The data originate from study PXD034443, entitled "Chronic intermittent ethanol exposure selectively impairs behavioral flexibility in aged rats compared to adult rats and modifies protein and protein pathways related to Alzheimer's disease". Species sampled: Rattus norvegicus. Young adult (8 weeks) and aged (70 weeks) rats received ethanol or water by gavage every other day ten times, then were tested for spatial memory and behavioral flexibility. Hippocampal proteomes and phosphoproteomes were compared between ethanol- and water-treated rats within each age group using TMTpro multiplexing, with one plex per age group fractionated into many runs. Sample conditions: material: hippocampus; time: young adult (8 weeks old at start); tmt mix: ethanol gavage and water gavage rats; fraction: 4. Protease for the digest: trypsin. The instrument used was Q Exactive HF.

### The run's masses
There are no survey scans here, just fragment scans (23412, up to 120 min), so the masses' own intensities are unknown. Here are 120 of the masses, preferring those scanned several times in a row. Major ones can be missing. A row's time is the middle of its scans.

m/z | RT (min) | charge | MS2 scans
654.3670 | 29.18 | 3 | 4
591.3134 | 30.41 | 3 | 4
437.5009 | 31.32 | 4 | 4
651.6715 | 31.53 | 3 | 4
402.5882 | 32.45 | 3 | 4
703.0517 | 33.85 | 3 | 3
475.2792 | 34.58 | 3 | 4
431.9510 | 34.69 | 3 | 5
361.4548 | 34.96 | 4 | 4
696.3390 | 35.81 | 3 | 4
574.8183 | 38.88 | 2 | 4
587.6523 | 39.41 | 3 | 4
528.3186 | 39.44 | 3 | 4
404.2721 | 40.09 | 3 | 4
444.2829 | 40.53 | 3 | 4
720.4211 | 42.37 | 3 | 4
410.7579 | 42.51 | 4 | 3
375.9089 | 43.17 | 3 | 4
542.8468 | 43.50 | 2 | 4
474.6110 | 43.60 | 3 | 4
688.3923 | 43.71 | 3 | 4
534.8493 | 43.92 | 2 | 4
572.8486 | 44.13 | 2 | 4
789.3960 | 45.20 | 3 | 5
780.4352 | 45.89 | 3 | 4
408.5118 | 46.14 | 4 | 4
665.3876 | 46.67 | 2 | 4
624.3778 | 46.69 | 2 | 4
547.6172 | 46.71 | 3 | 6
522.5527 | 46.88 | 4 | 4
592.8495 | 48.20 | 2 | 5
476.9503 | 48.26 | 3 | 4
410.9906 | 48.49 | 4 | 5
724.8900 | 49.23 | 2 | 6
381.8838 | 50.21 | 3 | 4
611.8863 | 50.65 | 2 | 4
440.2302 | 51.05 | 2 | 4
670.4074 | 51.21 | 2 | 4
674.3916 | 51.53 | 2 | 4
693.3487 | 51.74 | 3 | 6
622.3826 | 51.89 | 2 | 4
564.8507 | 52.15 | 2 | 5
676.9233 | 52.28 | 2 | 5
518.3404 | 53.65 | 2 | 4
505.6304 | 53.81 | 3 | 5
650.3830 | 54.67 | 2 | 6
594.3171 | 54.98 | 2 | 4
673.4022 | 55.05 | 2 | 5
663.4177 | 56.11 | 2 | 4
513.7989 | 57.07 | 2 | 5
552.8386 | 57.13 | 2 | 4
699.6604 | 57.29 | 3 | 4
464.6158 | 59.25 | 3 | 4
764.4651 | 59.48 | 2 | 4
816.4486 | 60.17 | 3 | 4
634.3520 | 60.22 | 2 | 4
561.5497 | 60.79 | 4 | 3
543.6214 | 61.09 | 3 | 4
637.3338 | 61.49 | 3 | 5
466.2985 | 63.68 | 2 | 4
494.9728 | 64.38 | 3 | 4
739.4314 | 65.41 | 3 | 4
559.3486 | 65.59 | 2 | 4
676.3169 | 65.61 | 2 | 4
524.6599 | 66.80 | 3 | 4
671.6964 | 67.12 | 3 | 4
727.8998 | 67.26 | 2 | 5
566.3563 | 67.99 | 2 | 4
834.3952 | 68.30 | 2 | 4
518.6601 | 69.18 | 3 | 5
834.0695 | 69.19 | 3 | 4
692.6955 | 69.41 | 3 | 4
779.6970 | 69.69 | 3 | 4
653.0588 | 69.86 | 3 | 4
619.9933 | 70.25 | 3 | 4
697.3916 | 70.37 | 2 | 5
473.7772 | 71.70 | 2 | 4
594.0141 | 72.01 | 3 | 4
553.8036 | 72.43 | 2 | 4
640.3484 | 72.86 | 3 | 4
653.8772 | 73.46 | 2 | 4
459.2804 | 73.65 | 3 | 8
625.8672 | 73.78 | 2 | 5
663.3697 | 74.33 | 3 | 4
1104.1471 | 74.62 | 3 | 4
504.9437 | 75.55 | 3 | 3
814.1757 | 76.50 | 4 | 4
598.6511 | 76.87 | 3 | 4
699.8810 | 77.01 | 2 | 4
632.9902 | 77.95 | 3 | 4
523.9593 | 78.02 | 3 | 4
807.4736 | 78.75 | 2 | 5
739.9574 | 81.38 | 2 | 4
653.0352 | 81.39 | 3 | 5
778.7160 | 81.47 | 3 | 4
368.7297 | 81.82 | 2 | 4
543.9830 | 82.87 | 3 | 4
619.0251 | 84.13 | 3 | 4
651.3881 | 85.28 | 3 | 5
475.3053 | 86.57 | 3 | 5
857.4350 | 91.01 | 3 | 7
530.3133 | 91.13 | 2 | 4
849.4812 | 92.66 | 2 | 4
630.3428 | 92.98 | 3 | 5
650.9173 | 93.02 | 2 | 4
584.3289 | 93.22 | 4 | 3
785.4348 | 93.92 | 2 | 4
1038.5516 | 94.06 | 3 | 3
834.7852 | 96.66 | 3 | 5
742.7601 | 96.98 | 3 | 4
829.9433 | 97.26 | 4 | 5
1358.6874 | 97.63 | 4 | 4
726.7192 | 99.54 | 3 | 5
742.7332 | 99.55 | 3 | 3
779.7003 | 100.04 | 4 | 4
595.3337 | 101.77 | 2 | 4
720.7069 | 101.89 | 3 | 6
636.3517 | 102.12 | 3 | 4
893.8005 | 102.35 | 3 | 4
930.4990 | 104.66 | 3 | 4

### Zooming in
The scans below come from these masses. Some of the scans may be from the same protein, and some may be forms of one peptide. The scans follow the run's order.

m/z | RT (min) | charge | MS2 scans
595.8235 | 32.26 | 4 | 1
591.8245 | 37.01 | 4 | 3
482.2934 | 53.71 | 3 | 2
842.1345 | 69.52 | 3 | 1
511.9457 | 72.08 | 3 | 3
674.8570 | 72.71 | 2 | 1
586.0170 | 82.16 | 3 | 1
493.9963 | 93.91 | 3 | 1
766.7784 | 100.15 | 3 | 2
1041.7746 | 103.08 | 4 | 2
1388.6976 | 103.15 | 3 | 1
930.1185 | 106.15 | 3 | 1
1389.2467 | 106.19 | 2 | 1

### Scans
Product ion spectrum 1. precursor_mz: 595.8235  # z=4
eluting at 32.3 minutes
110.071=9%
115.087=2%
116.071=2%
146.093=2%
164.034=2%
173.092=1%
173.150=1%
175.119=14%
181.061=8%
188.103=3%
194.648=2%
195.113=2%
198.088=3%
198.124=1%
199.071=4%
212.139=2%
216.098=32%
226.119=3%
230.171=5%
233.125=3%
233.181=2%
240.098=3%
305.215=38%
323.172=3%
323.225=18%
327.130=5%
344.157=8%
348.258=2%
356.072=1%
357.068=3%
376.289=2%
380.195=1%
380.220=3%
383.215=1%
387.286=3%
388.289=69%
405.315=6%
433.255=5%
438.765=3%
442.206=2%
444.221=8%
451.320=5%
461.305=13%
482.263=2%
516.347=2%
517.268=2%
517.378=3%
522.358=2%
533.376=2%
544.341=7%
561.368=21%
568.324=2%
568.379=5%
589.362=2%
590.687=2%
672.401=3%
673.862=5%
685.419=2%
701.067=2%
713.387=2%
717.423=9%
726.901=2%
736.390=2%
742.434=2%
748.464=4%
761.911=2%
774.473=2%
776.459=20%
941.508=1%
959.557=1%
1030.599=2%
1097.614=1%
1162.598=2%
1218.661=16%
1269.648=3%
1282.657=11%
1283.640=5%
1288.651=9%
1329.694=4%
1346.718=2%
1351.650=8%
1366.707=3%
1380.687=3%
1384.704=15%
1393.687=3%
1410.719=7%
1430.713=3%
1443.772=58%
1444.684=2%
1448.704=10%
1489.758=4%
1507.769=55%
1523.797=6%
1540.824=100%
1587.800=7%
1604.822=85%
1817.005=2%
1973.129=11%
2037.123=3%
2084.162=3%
Annotation: 175.119 y_1, 188.103 a_2, 198.088 b_2-H2O, 199.071 b_2-NH3, 216.098 b_2, 305.215 tag ion, 323.172 internal PPQ, 327.130 b_3-NH3, 344.157 b_3, 380.195 internal PPQG, 380.220 b_4-NH3 2+, 438.765 y_5 2+, 444.221 y_4, 748.464 a_4, 776.459 b_4, 959.557 y_6-CH4SO, 1030.599 y_7-CH4SO, 1218.661 y_9-CH4SO, 1269.648 b_9-NH3, 1282.657 y_9, 1346.718 y_10-CH4SO, 1393.687 y_10-NH3, 1410.719 y_10, 1443.772 y_11-CH4SO, 1489.758 y_11-H2O, 1507.769 y_11, 1540.824 y_12-CH4SO, 1587.800 y_12-NH3, 1604.822 y_12, 1973.129 y_13-CH4SO, 2037.123 y_13
First choice: SQQK(+304.21)PPQGMAM(+15.99)K(+304.21)PGDR (medium, 70%) / SQQK(+304.21)PPQGM(+15.99)AMK(+304.21)PGDR (very low, 30%)
Source protein: Phosphoacetylglucosamine mutase (Pgm3, A6I1U8)

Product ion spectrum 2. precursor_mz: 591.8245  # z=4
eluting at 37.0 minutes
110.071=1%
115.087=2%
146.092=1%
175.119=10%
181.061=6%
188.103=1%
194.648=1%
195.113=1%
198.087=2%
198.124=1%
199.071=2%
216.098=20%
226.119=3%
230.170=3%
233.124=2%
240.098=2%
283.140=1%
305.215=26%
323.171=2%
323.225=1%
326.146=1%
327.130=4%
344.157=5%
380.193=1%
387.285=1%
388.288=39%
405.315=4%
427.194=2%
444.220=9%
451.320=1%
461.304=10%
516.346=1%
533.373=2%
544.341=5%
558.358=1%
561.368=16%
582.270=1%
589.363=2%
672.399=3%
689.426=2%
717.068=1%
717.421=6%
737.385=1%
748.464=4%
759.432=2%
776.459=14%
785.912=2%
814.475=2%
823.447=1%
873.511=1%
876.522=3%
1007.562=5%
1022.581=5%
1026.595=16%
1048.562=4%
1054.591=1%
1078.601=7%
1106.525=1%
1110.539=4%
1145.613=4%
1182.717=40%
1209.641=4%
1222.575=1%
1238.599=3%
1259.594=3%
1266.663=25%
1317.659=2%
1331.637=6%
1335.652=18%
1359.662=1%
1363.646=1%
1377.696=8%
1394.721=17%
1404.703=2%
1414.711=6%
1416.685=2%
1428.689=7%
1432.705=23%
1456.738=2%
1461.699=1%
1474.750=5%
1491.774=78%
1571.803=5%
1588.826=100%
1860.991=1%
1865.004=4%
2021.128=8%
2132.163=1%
Annotation: 175.119 y_1, 188.103 a_2, 195.113 internal PP, 198.087 b_2-H2O, 198.124 internal PQ-CO, 199.071 b_2-NH3, 216.098 b_2, 226.119 internal PQ, 283.140 internal PQG, 305.215 tag ion, 323.171 internal PPQ, 326.146 b_3-H2O, 327.130 b_3-NH3, 344.157 b_3, 380.193 internal PPQG, 427.194 y_4-NH3, 444.220 y_4, 533.373 internal QK(+304.21)-CO, 561.368 internal QK(+304.21), 582.270 internal PPQGMA, 689.426 internal QQK(+304.21), 717.068 y_14 3+, 737.385 y_11-H2O 2+, 748.464 a_4, 759.432 b_4-NH3, 776.459 b_4, 785.912 y_12-H2O 2+, 873.511 b_5, 876.522 y_5, 1007.562 y_6, 1078.601 y_7, 1209.641 y_8, 1266.663 y_9, 1377.696 y_10-NH3, 1394.721 y_10, 1474.750 y_11-NH3, 1491.774 y_11, 1571.803 y_12-NH3, 1588.826 y_12, 2021.128 y_13, 2132.163 y_14-NH3
First choice: SQQK(+304.21)PPQGMAMK(+304.21)PGDR (high, 99%)
Source protein: Phosphoacetylglucosamine mutase (Pgm3, A6I1U8)

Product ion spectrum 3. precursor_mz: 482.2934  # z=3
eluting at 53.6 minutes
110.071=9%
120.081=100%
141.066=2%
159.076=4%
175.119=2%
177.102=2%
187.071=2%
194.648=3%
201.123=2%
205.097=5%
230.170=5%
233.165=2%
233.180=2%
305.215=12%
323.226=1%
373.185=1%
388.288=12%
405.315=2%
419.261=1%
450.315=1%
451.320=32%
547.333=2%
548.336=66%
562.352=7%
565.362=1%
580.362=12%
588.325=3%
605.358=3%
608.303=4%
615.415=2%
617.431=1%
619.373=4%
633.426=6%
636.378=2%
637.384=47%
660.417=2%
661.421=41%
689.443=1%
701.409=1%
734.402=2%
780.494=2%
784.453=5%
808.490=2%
Annotation: 120.081 imm(F), 159.076 internal GE-CO, 177.102 internal FG-CO, 187.071 internal GE, 205.097 internal FG, 305.215 tag ion, 405.315 a_1, 451.320 y_1, 548.336 b_2, 562.352 y_2-H2O, 580.362 y_2, 619.373 y_3-H2O, 633.426 a_3, 637.384 y_3, 661.421 b_3, 780.494 a_4, 784.453 y_4, 808.490 b_4
First choice: K(+304.21)DLFGEK(+304.21) (medium, 80%) / anything else (very low, 20%)
Source protein: Guanine nucleotide-binding protein G(o) subunit alpha (Gnao1, P59215), if the peptide is right

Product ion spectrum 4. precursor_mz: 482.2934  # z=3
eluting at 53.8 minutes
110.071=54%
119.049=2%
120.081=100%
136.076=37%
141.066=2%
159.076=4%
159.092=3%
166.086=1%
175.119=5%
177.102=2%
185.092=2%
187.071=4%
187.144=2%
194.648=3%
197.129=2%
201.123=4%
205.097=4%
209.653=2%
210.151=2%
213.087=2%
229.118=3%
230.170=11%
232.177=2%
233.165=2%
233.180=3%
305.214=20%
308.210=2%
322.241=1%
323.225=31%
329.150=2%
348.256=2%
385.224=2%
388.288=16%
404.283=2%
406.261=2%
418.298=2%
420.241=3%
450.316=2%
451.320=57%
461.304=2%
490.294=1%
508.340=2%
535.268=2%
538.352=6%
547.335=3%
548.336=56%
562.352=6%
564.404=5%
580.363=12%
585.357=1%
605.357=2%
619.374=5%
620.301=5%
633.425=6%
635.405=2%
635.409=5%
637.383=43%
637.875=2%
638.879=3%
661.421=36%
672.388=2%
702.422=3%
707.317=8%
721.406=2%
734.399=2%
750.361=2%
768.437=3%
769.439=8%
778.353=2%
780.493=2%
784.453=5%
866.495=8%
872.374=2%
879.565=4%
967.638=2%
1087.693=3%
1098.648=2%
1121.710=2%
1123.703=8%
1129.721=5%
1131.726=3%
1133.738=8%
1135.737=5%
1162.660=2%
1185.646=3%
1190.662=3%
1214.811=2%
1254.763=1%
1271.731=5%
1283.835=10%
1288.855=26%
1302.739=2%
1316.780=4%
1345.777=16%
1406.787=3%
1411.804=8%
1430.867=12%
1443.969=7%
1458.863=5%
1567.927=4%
Annotation: 120.081 imm(F), 159.076 internal GE-CO, 177.102 internal FG-CO, 187.071 internal GE, 201.123 internal DL-CO, 205.097 internal FG, 229.118 internal DL, 305.214 tag ion, 451.320 y_1, 548.336 b_2, 562.352 y_2-H2O, 580.363 y_2, 619.374 y_3-H2O, 633.425 a_3, 637.383 y_3, 661.421 b_3, 784.453 y_4
First choice: K(+304.21)DLFGEK(+304.21) (medium, 75%) / anything else (very low, 25%)
Source protein: Guanine nucleotide-binding protein G(o) subunit alpha (Gnao1, P59215), if the peptide is right

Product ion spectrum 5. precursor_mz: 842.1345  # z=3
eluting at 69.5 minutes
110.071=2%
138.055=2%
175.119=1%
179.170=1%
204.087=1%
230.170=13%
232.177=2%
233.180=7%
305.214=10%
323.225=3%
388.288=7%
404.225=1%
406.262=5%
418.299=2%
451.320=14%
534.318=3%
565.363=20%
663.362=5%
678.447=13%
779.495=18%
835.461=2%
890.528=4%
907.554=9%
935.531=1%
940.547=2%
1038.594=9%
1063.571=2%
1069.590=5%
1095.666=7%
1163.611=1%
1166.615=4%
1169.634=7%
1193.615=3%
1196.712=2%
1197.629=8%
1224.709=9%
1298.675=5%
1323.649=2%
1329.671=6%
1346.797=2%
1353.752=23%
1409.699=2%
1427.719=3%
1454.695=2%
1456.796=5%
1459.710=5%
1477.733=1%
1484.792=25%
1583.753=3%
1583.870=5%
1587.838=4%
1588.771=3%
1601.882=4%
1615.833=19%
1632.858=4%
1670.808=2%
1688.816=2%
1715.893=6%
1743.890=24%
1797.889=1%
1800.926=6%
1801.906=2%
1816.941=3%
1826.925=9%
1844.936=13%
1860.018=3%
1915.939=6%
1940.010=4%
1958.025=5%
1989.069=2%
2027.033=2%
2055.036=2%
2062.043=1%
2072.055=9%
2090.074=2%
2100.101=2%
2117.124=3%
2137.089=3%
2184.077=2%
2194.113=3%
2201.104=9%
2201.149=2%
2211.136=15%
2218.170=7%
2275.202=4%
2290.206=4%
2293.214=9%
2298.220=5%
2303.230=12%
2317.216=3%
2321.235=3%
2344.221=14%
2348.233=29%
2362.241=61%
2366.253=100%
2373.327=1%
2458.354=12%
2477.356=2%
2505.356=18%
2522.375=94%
Annotation: -
First choice: no reliable match

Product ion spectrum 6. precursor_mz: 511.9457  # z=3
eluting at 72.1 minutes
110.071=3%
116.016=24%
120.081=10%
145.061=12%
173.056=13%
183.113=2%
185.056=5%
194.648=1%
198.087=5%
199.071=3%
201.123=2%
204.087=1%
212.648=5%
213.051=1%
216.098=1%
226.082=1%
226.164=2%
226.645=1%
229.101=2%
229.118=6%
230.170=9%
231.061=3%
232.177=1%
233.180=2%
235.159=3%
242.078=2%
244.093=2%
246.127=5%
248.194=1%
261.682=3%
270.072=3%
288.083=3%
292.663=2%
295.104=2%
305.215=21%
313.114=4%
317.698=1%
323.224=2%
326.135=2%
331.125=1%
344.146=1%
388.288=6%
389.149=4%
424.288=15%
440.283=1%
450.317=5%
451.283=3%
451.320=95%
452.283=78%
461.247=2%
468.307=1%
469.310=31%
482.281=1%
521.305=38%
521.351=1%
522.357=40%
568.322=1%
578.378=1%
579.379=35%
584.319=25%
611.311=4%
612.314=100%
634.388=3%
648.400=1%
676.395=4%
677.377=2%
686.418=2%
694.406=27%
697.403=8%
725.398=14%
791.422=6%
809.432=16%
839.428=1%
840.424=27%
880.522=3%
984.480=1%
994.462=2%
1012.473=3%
Annotation: 120.081 imm(F), 226.164 y_1 2+, 305.215 tag ion, 389.149 internal DAAM, 424.288 a_1, 451.320 y_1, 452.283 b_1, 676.395 y_3-H2O, 677.377 y_3-NH3, 694.406 y_3, 840.424 b_5
First choice: (+304.21)-FDAAMNEK(+304.21) (low, 55%) / anything else (low, 45%)
Source protein: Dynein, axonemal, heavy chain 8 (Dnah8, F1MAM6), if the peptide is right

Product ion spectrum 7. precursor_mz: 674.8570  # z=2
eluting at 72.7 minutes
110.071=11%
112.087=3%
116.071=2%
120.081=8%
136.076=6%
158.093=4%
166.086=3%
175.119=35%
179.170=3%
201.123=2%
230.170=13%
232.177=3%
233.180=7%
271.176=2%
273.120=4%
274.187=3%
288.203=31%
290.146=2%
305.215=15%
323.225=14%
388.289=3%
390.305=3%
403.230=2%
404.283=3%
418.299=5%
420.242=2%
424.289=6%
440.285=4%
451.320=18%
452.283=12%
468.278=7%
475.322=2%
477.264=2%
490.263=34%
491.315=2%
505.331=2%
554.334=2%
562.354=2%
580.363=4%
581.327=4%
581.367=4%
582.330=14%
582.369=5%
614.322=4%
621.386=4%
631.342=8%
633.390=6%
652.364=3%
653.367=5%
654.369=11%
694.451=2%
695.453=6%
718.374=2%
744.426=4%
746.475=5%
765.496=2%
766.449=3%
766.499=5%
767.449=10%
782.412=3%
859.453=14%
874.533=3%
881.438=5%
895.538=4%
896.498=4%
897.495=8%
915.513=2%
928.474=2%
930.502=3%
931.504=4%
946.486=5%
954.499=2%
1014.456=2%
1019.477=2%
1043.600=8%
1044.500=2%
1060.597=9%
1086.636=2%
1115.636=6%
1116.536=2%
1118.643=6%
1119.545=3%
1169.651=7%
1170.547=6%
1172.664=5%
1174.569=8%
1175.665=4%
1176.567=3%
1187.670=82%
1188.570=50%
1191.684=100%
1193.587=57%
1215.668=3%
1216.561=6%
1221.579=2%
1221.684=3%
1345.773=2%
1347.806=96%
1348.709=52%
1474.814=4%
Annotation: 112.087 imm(R-NH3), 136.076 imm(Y), 158.093 y_1-NH3, 175.119 y_1, 273.120 y_2-NH3, 290.146 y_2, 305.215 tag ion, 403.230 y_3, 440.285 a_1, 468.278 b_1, 490.263 y_4, 631.342 b_2, 718.374 y_6, 744.426 b_3, 859.453 b_4, 881.438 y_7, 928.474 b_5-H2O, 946.486 b_5, 1348.709 parent
First choice: (+304.21)-YYLDSLDR (fairly high, 90%)
Source protein: Guanine nucleotide-binding protein G(o) subunit alpha (Gnao1, P59215)

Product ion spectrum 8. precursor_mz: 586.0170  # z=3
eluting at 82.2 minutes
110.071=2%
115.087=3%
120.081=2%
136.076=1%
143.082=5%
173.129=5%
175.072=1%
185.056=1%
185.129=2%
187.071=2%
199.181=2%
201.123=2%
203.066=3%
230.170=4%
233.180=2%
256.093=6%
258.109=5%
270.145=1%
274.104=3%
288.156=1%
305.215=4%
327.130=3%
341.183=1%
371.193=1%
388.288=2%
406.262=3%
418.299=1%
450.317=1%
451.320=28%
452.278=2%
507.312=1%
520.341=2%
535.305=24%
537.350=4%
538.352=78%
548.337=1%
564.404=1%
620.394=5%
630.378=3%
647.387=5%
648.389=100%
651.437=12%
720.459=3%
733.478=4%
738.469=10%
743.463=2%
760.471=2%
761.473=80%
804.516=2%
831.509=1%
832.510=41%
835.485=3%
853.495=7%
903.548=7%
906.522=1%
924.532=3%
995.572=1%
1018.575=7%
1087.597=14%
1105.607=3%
Annotation: 115.087 internal AA-CO, 143.082 internal AA, 173.129 internal SL-CO, 175.072 internal DS-CO, 185.056 internal DS-H2O, 185.129 internal LA, 187.071 internal AD, 201.123 internal SL, 203.066 internal DS, 256.093 internal ADS-H2O, 258.109 internal AAD, 270.145 internal SLS-H2O, 274.104 internal ADS, 288.156 internal SLS, 305.215 tag ion, 371.193 internal LAAD, 406.262 b_1, 451.320 y_1, 507.312 a_2, 520.341 y_2-H2O, 535.305 b_2, 538.352 y_2, 620.394 a_3, 630.378 b_3-H2O, 648.389 b_3, 651.437 y_3, 720.459 y_4-H2O, 733.478 a_4, 738.469 y_4, 743.463 b_4-H2O, 761.473 b_4, 804.516 a_5, 832.510 b_5, 835.485 y_5-H2O, 853.495 y_5, 903.548 b_6, 906.522 y_6-H2O, 924.532 y_6, 995.572 y_7, 1018.575 b_7, 1087.597 b_8-H2O, 1105.607 b_8
First choice: (+304.21)-TELLAADSLSK(+304.21) (high, 99%)
Source protein: Diacylglycerol lipase-alpha (Dagla, Q5YLM1)

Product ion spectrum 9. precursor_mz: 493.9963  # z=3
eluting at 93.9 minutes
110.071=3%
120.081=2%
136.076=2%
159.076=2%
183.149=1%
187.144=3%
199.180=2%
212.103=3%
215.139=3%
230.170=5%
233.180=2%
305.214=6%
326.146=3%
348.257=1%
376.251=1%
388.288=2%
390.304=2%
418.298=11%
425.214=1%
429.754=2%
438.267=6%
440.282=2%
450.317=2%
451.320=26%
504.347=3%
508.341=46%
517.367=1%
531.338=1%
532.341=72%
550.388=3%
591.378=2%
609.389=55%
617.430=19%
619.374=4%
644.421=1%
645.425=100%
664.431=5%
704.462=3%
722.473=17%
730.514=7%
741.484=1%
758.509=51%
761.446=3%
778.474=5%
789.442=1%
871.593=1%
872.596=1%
Annotation: 159.076 internal TG, 187.144 internal IT-CO, 215.139 internal IT, 305.214 tag ion, 390.304 a_1, 418.298 b_1, 451.320 y_1, 504.347 a_2, 508.341 y_2, 532.341 b_2, 591.378 y_3-H2O, 609.389 y_3, 617.430 a_3, 645.425 b_3, 704.462 y_4-H2O, 722.473 y_4, 730.514 a_4, 741.484 b_4-NH3, 758.509 b_4, 871.593 b_5
First choice: (+304.21)-LNLLITGK(+304.21) (high, 99%)
Source protein: Neurexophilin-1 (Nxph1, Q63366)

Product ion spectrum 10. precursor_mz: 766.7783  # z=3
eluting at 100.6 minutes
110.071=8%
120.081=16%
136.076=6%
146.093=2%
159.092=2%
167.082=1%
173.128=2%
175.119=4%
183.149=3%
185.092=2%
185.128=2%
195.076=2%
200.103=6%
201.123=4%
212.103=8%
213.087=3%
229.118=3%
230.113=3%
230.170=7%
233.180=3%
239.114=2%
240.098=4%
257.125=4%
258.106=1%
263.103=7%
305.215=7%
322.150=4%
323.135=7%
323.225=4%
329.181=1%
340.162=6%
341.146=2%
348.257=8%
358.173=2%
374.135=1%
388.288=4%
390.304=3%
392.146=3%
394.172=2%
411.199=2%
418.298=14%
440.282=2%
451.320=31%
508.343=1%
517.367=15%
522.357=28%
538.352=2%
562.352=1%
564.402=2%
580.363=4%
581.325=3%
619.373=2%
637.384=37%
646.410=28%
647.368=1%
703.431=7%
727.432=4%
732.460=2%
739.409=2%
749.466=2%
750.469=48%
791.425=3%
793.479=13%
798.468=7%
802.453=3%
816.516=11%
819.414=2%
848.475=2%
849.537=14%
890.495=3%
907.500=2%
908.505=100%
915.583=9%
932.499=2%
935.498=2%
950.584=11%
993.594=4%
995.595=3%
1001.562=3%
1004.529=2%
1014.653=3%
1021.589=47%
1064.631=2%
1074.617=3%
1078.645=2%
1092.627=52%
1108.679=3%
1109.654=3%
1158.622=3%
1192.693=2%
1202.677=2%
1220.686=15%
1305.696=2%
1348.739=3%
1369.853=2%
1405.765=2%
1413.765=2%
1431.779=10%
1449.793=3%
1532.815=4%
Annotation: 120.081 imm(F), 173.128 internal TV-CO, 185.128 internal LA, 200.103 internal AQ, 201.123 internal TV, 212.103 internal QT-H2O, 229.118 internal VE, 230.113 internal QT, 257.125 internal QQ, 263.103 internal FD, 305.215 tag ion, 329.181 internal QTV, 340.162 internal QQT-H2O, 358.173 internal QQT, 374.135 internal EFD-H2O, 390.304 a_1, 392.146 internal EFD, 418.298 b_1, 451.320 y_1, 517.367 b_2, 522.357 y_2, 619.373 y_3-H2O, 637.384 y_3, 646.410 b_3, 732.460 y_4-H2O, 750.469 y_4, 793.479 b_4, 849.537 y_5, 890.495 b_5-H2O, 908.505 b_5, 932.499 y_14-NH3 2+, 950.584 y_6, 993.594 a_6, 1021.589 b_6, 1064.631 a_7, 1074.617 b_7-H2O, 1078.645 y_7, 1092.627 b_7, 1192.693 a_8, 1202.677 b_8-H2O, 1220.686 b_8, 1348.739 b_9, 1431.779 b_10-H2O, 1449.793 b_10
First choice: (+304.21)-IVEFDLAQQTVIDAK(+304.21) (high, 99%)
Source protein: Neurexophilin-1 (Nxph1, Q63366)

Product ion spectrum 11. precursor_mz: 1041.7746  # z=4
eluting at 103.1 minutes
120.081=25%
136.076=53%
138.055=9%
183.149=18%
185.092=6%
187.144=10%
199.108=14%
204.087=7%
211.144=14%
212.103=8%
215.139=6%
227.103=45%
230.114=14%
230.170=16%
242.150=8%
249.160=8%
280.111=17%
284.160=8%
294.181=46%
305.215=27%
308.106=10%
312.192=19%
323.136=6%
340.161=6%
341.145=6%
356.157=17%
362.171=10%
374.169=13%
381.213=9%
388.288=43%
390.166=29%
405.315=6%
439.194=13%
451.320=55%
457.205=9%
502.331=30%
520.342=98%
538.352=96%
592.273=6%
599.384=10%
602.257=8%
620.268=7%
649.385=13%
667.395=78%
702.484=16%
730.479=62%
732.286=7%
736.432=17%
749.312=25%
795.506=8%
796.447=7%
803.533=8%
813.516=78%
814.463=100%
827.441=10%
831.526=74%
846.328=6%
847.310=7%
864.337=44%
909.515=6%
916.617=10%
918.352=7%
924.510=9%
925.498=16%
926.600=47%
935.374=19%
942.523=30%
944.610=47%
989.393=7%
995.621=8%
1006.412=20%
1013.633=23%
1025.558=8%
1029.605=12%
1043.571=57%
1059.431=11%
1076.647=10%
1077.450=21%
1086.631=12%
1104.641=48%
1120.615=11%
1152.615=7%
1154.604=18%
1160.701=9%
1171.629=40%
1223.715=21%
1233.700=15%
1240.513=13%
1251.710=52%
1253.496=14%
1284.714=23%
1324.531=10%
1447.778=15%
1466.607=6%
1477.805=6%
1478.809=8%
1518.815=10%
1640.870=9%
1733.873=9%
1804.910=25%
Annotation: 120.081 imm(F), 136.076 imm(Y), 183.149 internal PL-CO, 185.092 internal SP, 187.144 internal LT-CO, 199.108 internal PE-CO, 211.144 internal PL, 212.103 internal QT-H2O, 215.139 internal LT, 227.103 internal PE, 230.114 internal QT, 242.150 internal IQ, 280.111 internal C(+57.02)F-CO, 294.181 internal PLT-H2O, 305.215 tag ion, 308.106 internal C(+57.02)F, 312.192 internal PLT, 356.157 internal PGSN, 374.169 internal FPE, 390.166 internal PEY, 405.315 a_1, 451.320 y_1, 457.205 internal PGSNT, 502.331 b_2-H2O, 520.342 b_2, 538.352 y_2, 599.384 b_3-H2O, 620.268 internal PGSNTY, 649.385 y_3-H2O, 667.395 y_3, 702.484 a_4, 730.479 b_4, 796.447 y_4-H2O, 803.533 a_5, 813.516 b_5-H2O, 814.463 y_4, 831.526 b_5, 916.617 a_6, 924.510 y_5-H2O, 925.498 y_5-NH3, 926.600 b_6-H2O, 942.523 y_5, 944.610 b_6, 1025.558 y_6-H2O, 1043.571 y_6, 1076.647 a_7, 1086.631 b_7-H2O, 1104.641 b_7, 1154.604 y_7-NH3, 1171.629 y_7, 1223.715 a_8, 1233.700 b_8-H2O, 1251.710 b_8, 1284.714 y_8, 1447.778 y_9, 1477.805 b_10, 1478.809 b_10 13C, 1518.815 y_10, 1640.870 b_11
First choice: K(+304.21)SPLTIC(+57.02)FPEYPGSNTYEDAAAYIQTQFESK(+304.21) (high, 99%)
Source protein: Guanine nucleotide-binding protein G(o) subunit alpha (Gnao1, P59215)

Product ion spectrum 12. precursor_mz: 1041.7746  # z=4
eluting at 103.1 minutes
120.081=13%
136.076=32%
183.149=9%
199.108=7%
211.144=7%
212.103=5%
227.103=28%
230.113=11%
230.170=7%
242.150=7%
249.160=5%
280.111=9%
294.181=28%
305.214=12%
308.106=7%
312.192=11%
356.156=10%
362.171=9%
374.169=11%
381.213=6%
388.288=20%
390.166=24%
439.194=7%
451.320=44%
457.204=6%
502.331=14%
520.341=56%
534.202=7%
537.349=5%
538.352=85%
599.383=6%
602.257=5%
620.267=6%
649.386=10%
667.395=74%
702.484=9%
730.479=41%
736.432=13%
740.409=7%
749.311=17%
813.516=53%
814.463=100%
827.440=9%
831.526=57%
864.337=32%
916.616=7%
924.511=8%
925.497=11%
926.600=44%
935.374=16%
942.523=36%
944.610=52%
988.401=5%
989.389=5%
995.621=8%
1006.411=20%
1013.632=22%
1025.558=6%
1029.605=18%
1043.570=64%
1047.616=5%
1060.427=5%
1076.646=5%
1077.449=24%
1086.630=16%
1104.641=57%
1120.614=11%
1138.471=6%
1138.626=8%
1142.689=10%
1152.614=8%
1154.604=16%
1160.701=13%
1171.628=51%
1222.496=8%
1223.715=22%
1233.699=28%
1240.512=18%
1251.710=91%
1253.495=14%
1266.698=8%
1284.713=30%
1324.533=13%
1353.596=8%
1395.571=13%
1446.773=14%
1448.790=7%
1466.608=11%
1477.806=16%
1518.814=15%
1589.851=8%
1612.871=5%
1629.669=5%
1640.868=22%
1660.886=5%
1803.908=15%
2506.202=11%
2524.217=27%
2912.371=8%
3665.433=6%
The same precursor as scan 11 and at about the same time. The peaks in common include scan 11's y_2, y_3, y_4, y_5, y_6, y_7, y_8 and y_10.
Annotation: 120.081 imm(F), 136.076 imm(Y), 183.149 internal PL-CO, 199.108 internal PE-CO, 211.144 internal PL, 212.103 internal QT-H2O, 227.103 internal PE, 230.113 internal QT, 242.150 internal IQ, 280.111 internal C(+57.02)F-CO, 294.181 internal PLT-H2O, 305.214 tag ion, 308.106 internal C(+57.02)F, 312.192 internal PLT, 356.156 internal PGSN, 374.169 internal FPE, 390.166 internal PEY, 451.320 y_1, 457.204 internal PGSNT, 502.331 b_2-H2O, 520.341 b_2, 534.202 internal C(+57.02)FPE, 538.352 y_2, 599.383 b_3-H2O, 620.267 internal PGSNTY, 649.386 y_3-H2O, 667.395 y_3, 702.484 a_4, 730.479 b_4, 813.516 b_5-H2O, 814.463 y_4, 831.526 b_5, 916.616 a_6, 924.511 y_5-H2O, 925.497 y_5-NH3, 926.600 b_6-H2O, 942.523 y_5, 944.610 b_6, 1025.558 y_6-H2O, 1043.570 y_6, 1076.646 a_7, 1086.630 b_7-H2O, 1104.641 b_7, 1154.604 y_7-NH3, 1171.628 y_7, 1223.715 a_8, 1233.699 b_8-H2O, 1251.710 b_8, 1266.698 y_8-H2O, 1284.713 y_8, 1477.806 b_10, 1518.814 y_10, 1589.851 y_11, 1612.871 a_11, 1640.868 b_11, 1660.886 y_12, 2506.202 y_20-H2O, 2524.217 y_20
First choice: K(+304.21)SPLTIC(+57.02)FPEYPGSNTYEDAAAYIQTQFESK(+304.21) (high, 99%)
Source protein: Guanine nucleotide-binding protein G(o) subunit alpha (Gnao1, P59215)

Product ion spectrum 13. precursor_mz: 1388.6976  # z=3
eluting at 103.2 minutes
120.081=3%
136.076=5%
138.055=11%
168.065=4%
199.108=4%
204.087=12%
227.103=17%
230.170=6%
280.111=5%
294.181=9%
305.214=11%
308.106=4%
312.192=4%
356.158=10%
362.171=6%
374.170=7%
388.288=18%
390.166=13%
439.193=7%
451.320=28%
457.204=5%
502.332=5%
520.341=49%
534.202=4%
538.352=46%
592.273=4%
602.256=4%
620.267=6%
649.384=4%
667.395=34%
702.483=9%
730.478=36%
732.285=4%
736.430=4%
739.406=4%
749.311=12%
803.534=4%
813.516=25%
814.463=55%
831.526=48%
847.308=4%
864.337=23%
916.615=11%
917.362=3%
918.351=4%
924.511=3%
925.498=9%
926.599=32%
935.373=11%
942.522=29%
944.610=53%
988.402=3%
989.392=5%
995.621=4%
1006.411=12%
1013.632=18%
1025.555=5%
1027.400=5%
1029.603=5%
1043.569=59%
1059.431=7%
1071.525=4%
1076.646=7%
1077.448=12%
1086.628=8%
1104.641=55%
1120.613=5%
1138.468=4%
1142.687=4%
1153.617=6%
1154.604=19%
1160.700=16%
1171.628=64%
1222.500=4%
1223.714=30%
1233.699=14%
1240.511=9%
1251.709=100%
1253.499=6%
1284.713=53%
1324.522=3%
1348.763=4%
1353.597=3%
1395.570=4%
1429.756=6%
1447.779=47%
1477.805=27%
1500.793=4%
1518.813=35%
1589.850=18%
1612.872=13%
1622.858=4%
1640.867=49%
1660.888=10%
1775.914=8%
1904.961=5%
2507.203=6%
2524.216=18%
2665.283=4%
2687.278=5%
Same neutral mass as scan 11, at another charge and at about the same time. Recurring here: scan 11's y_3, y_4, y_5, y_6, y_7, y_8, y_9 and y_10.
Annotation: 120.081 imm(F), 136.076 imm(Y), 199.108 internal PE-CO, 227.103 internal PE, 280.111 internal C(+57.02)F-CO, 294.181 internal PLT-H2O, 305.214 tag ion, 308.106 internal C(+57.02)F, 312.192 internal PLT, 356.158 internal PGSN, 374.170 internal FPE, 390.166 internal PEY, 451.320 y_1, 457.204 internal PGSNT, 502.332 b_2-H2O, 520.341 b_2, 534.202 internal C(+57.02)FPE, 538.352 y_2, 620.267 internal PGSNTY, 649.384 y_3-H2O, 667.395 y_3, 702.483 a_4, 730.478 b_4, 739.406 b_10 2+, 803.534 a_5, 813.516 b_5-H2O, 814.463 y_4, 831.526 b_5, 916.615 a_6, 924.511 y_5-H2O, 925.498 y_5-NH3, 926.599 b_6-H2O, 942.522 y_5, 944.610 b_6, 1025.555 y_6-H2O, 1043.569 y_6, 1076.646 a_7, 1086.628 b_7-H2O, 1104.641 b_7, 1153.617 y_7-H2O, 1154.604 y_7-NH3, 1171.628 y_7, 1223.714 a_8, 1233.699 b_8-H2O, 1251.709 b_8, 1284.713 y_8, 1348.763 b_9, 1429.756 y_9-H2O, 1447.779 y_9, 1477.805 b_10, 1500.793 y_10-H2O, 1518.813 y_10, 1589.850 y_11, 1612.872 a_11, 1622.858 b_11-H2O, 1640.867 b_11, 1660.888 y_12, 1775.914 y_13, 1904.961 y_14, 2507.203 y_20-NH3, 2524.216 y_20, 2687.278 y_21
First choice: K(+304.21)SPLTIC(+57.02)FPEYPGSNTYEDAAAYIQTQFESK(+304.21) (high, 99%)
Source protein: Guanine nucleotide-binding protein G(o) subunit alpha (Gnao1, P59215)

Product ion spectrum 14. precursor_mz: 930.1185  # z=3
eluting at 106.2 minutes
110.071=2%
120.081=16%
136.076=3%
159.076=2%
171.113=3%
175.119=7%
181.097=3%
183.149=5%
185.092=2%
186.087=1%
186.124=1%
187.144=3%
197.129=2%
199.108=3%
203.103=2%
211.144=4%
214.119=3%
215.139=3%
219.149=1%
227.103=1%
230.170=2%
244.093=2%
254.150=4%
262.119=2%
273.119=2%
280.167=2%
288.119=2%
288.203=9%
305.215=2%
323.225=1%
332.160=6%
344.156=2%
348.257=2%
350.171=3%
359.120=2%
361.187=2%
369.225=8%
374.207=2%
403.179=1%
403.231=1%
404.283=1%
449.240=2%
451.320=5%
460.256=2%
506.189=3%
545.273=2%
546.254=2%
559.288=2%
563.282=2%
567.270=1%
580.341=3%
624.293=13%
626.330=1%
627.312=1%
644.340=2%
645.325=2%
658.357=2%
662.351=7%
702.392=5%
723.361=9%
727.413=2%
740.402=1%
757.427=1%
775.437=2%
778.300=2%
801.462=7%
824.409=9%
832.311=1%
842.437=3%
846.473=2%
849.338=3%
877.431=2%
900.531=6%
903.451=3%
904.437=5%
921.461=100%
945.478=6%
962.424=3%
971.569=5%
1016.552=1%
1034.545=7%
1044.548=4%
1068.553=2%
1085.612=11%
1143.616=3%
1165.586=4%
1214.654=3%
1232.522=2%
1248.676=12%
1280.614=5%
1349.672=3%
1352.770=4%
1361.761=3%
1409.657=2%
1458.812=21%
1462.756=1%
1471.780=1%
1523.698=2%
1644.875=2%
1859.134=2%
Annotation: 120.081 imm(F), 159.076 internal AS, 171.113 internal PT-CO, 175.119 y_1, 181.097 internal PT-H2O, 183.149 internal IP-CO, 185.092 b_2-H2O, 186.087 internal GQ, 186.124 internal VN-CO, 199.108 internal PT, 203.103 b_2, 211.144 internal IP, 214.119 internal VN, 244.093 internal NE, 262.119 internal FN, 273.119 internal SGQ, 332.160 b_3-H2O, 344.156 internal ASGQ, 350.171 b_3, 359.120 internal NED, 361.187 internal FVN, 403.179 y_3-NH3, 449.240 b_4, 460.256 internal FVNV, 506.189 internal FNED, 545.273 b_5-H2O, 546.254 b_5-NH3, 563.282 b_5, 567.270 y_4, 624.293 y_5, 644.340 b_6-H2O, 645.325 b_6-NH3, 662.351 b_6, 723.361 y_6, 757.427 b_7-H2O, 775.437 b_7, 824.409 y_7, 846.473 b_8, 903.451 y_8-H2O, 904.437 y_8-NH3, 921.461 y_8, 1034.545 y_9, 1165.586 y_10, 1280.614 y_11, 1409.657 y_12, 1523.698 y_13
First choice: TTFVNVIASGQFNEDMIPTVGFNMR (high, 99%)
Source protein: Similar to ADP-ribosylation factor-like 10B (Predicted) (Arl8a, A6ICE2)

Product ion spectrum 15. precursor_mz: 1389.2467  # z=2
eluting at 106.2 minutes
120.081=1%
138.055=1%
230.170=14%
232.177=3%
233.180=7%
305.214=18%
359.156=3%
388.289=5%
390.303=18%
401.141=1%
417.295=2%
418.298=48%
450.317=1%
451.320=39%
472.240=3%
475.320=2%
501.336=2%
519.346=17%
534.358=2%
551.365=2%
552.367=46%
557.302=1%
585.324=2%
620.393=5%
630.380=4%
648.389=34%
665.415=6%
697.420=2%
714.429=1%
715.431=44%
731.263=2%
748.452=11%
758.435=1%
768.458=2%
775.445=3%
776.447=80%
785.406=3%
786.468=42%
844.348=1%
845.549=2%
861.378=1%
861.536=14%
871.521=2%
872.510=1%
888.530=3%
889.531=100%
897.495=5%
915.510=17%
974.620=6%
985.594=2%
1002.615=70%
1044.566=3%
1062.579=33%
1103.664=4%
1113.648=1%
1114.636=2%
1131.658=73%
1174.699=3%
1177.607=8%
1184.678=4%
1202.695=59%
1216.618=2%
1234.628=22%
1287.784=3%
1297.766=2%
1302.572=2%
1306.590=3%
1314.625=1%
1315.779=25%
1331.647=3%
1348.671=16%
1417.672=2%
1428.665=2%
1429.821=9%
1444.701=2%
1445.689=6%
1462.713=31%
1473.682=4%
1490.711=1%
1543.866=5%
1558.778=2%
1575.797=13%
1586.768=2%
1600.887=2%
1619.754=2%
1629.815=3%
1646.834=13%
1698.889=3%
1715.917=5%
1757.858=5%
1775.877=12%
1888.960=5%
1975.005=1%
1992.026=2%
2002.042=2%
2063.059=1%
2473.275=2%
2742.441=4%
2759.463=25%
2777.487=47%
Annotation: 120.081 imm(F), 305.214 tag ion, 359.156 internal TEQ, 390.303 a_1, 401.141 internal NNGD, 418.298 b_1, 451.320 y_1, 472.240 internal TEQL, 501.336 b_2-H2O, 519.346 b_2, 534.358 y_2-H2O, 552.367 y_2, 620.393 a_3, 630.380 b_3-H2O, 648.389 b_3, 697.420 y_3-H2O, 715.431 y_3, 748.452 a_4, 758.435 b_4-H2O, 768.458 y_4-H2O, 776.447 b_4, 786.468 y_4, 861.536 a_5, 871.521 b_5-H2O, 872.510 b_5-NH3, 889.531 b_5, 897.495 y_5-H2O, 915.510 y_5, 974.620 a_6, 985.594 b_6-NH3, 1002.615 b_6, 1044.566 y_6-H2O, 1062.579 y_6, 1103.664 a_7, 1113.648 b_7-H2O, 1114.636 b_7-NH3, 1131.658 b_7, 1174.699 a_8, 1177.607 y_7, 1184.678 b_8-H2O, 1202.695 b_8, 1216.618 y_8-H2O, 1234.628 y_8, 1287.784 a_9, 1297.766 b_9-H2O, 1315.779 b_9, 1331.647 y_9-NH3, 1348.671 y_9, 1429.821 b_10, 1444.701 y_10-H2O, 1445.689 y_10-NH3, 1462.713 y_10, 1543.866 b_11, 1558.778 y_11-NH3, 1575.797 y_11, 1600.887 b_12, 1629.815 y_12-NH3, 1646.834 y_12, 1698.889 b_13-NH3, 1715.917 b_13, 1757.858 y_13-H2O, 1775.877 y_13, 1888.960 y_14, 1975.005 b_15-NH3, 1992.026 b_15, 2002.042 y_15, 2063.059 b_16, 2777.487 parent
First choice: (+304.21)-ITEQLIEAINNGDFEAYTK(+304.21) (high, 99%)
Source protein: Calcium/calmodulin-dependent protein kinase type II subunit gamma (Camk2g, P11730)

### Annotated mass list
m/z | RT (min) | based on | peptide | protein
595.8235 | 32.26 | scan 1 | SQQK(+304.21)PPQGMAM(+15.99)K(+304.21)PGDR (site uncertain) | Pgm3
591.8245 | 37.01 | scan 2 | SQQK(+304.21)PPQGMAMK(+304.21)PGDR | Pgm3
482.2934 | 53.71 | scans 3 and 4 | K(+304.21)DLFGEK(+304.21) (uncertain) | Gnao1, if the peptide is right
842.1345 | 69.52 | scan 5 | no label | -
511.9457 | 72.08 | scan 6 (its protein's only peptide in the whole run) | (+304.21)-FDAAMNEK(+304.21) (uncertain) | Dnah8, if the peptide is right (rests on one peptide)
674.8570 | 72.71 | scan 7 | (+304.21)-YYLDSLDR | Gnao1
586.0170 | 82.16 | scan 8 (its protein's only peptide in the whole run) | (+304.21)-TELLAADSLSK(+304.21) | Dagla (rests on one peptide)
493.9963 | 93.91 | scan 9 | (+304.21)-LNLLITGK(+304.21) | Nxph1
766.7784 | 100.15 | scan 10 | (+304.21)-IVEFDLAQQTVIDAK(+304.21) | Nxph1
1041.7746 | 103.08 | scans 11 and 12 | K(+304.21)SPLTIC(+57.02)FPEYPGSNTYEDAAAYIQTQFESK(+304.21) | Gnao1
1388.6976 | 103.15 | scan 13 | K(+304.21)SPLTIC(+57.02)FPEYPGSNTYEDAAAYIQTQFESK(+304.21) | Gnao1
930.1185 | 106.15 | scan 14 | TTFVNVIASGQFNEDMIPTVGFNMR | Arl8a
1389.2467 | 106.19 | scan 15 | (+304.21)-ITEQLIEAINNGDFEAYTK(+304.21) | Camk2g

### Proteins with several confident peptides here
- Scans 7, 11, 12 and 13: 2 peptides of Guanine nucleotide-binding protein G(o) subunit alpha (Gnao1, P59215). These scans cover residues 155-162 and 281-311 of its 354 residues. Scans 3 and 4 may belong here too.
- Scans 9 and 10: 2 peptides of Neurexophilin-1 (Nxph1, Q63366). These scans cover residues 133-140 and 173-187 of its 271 residues.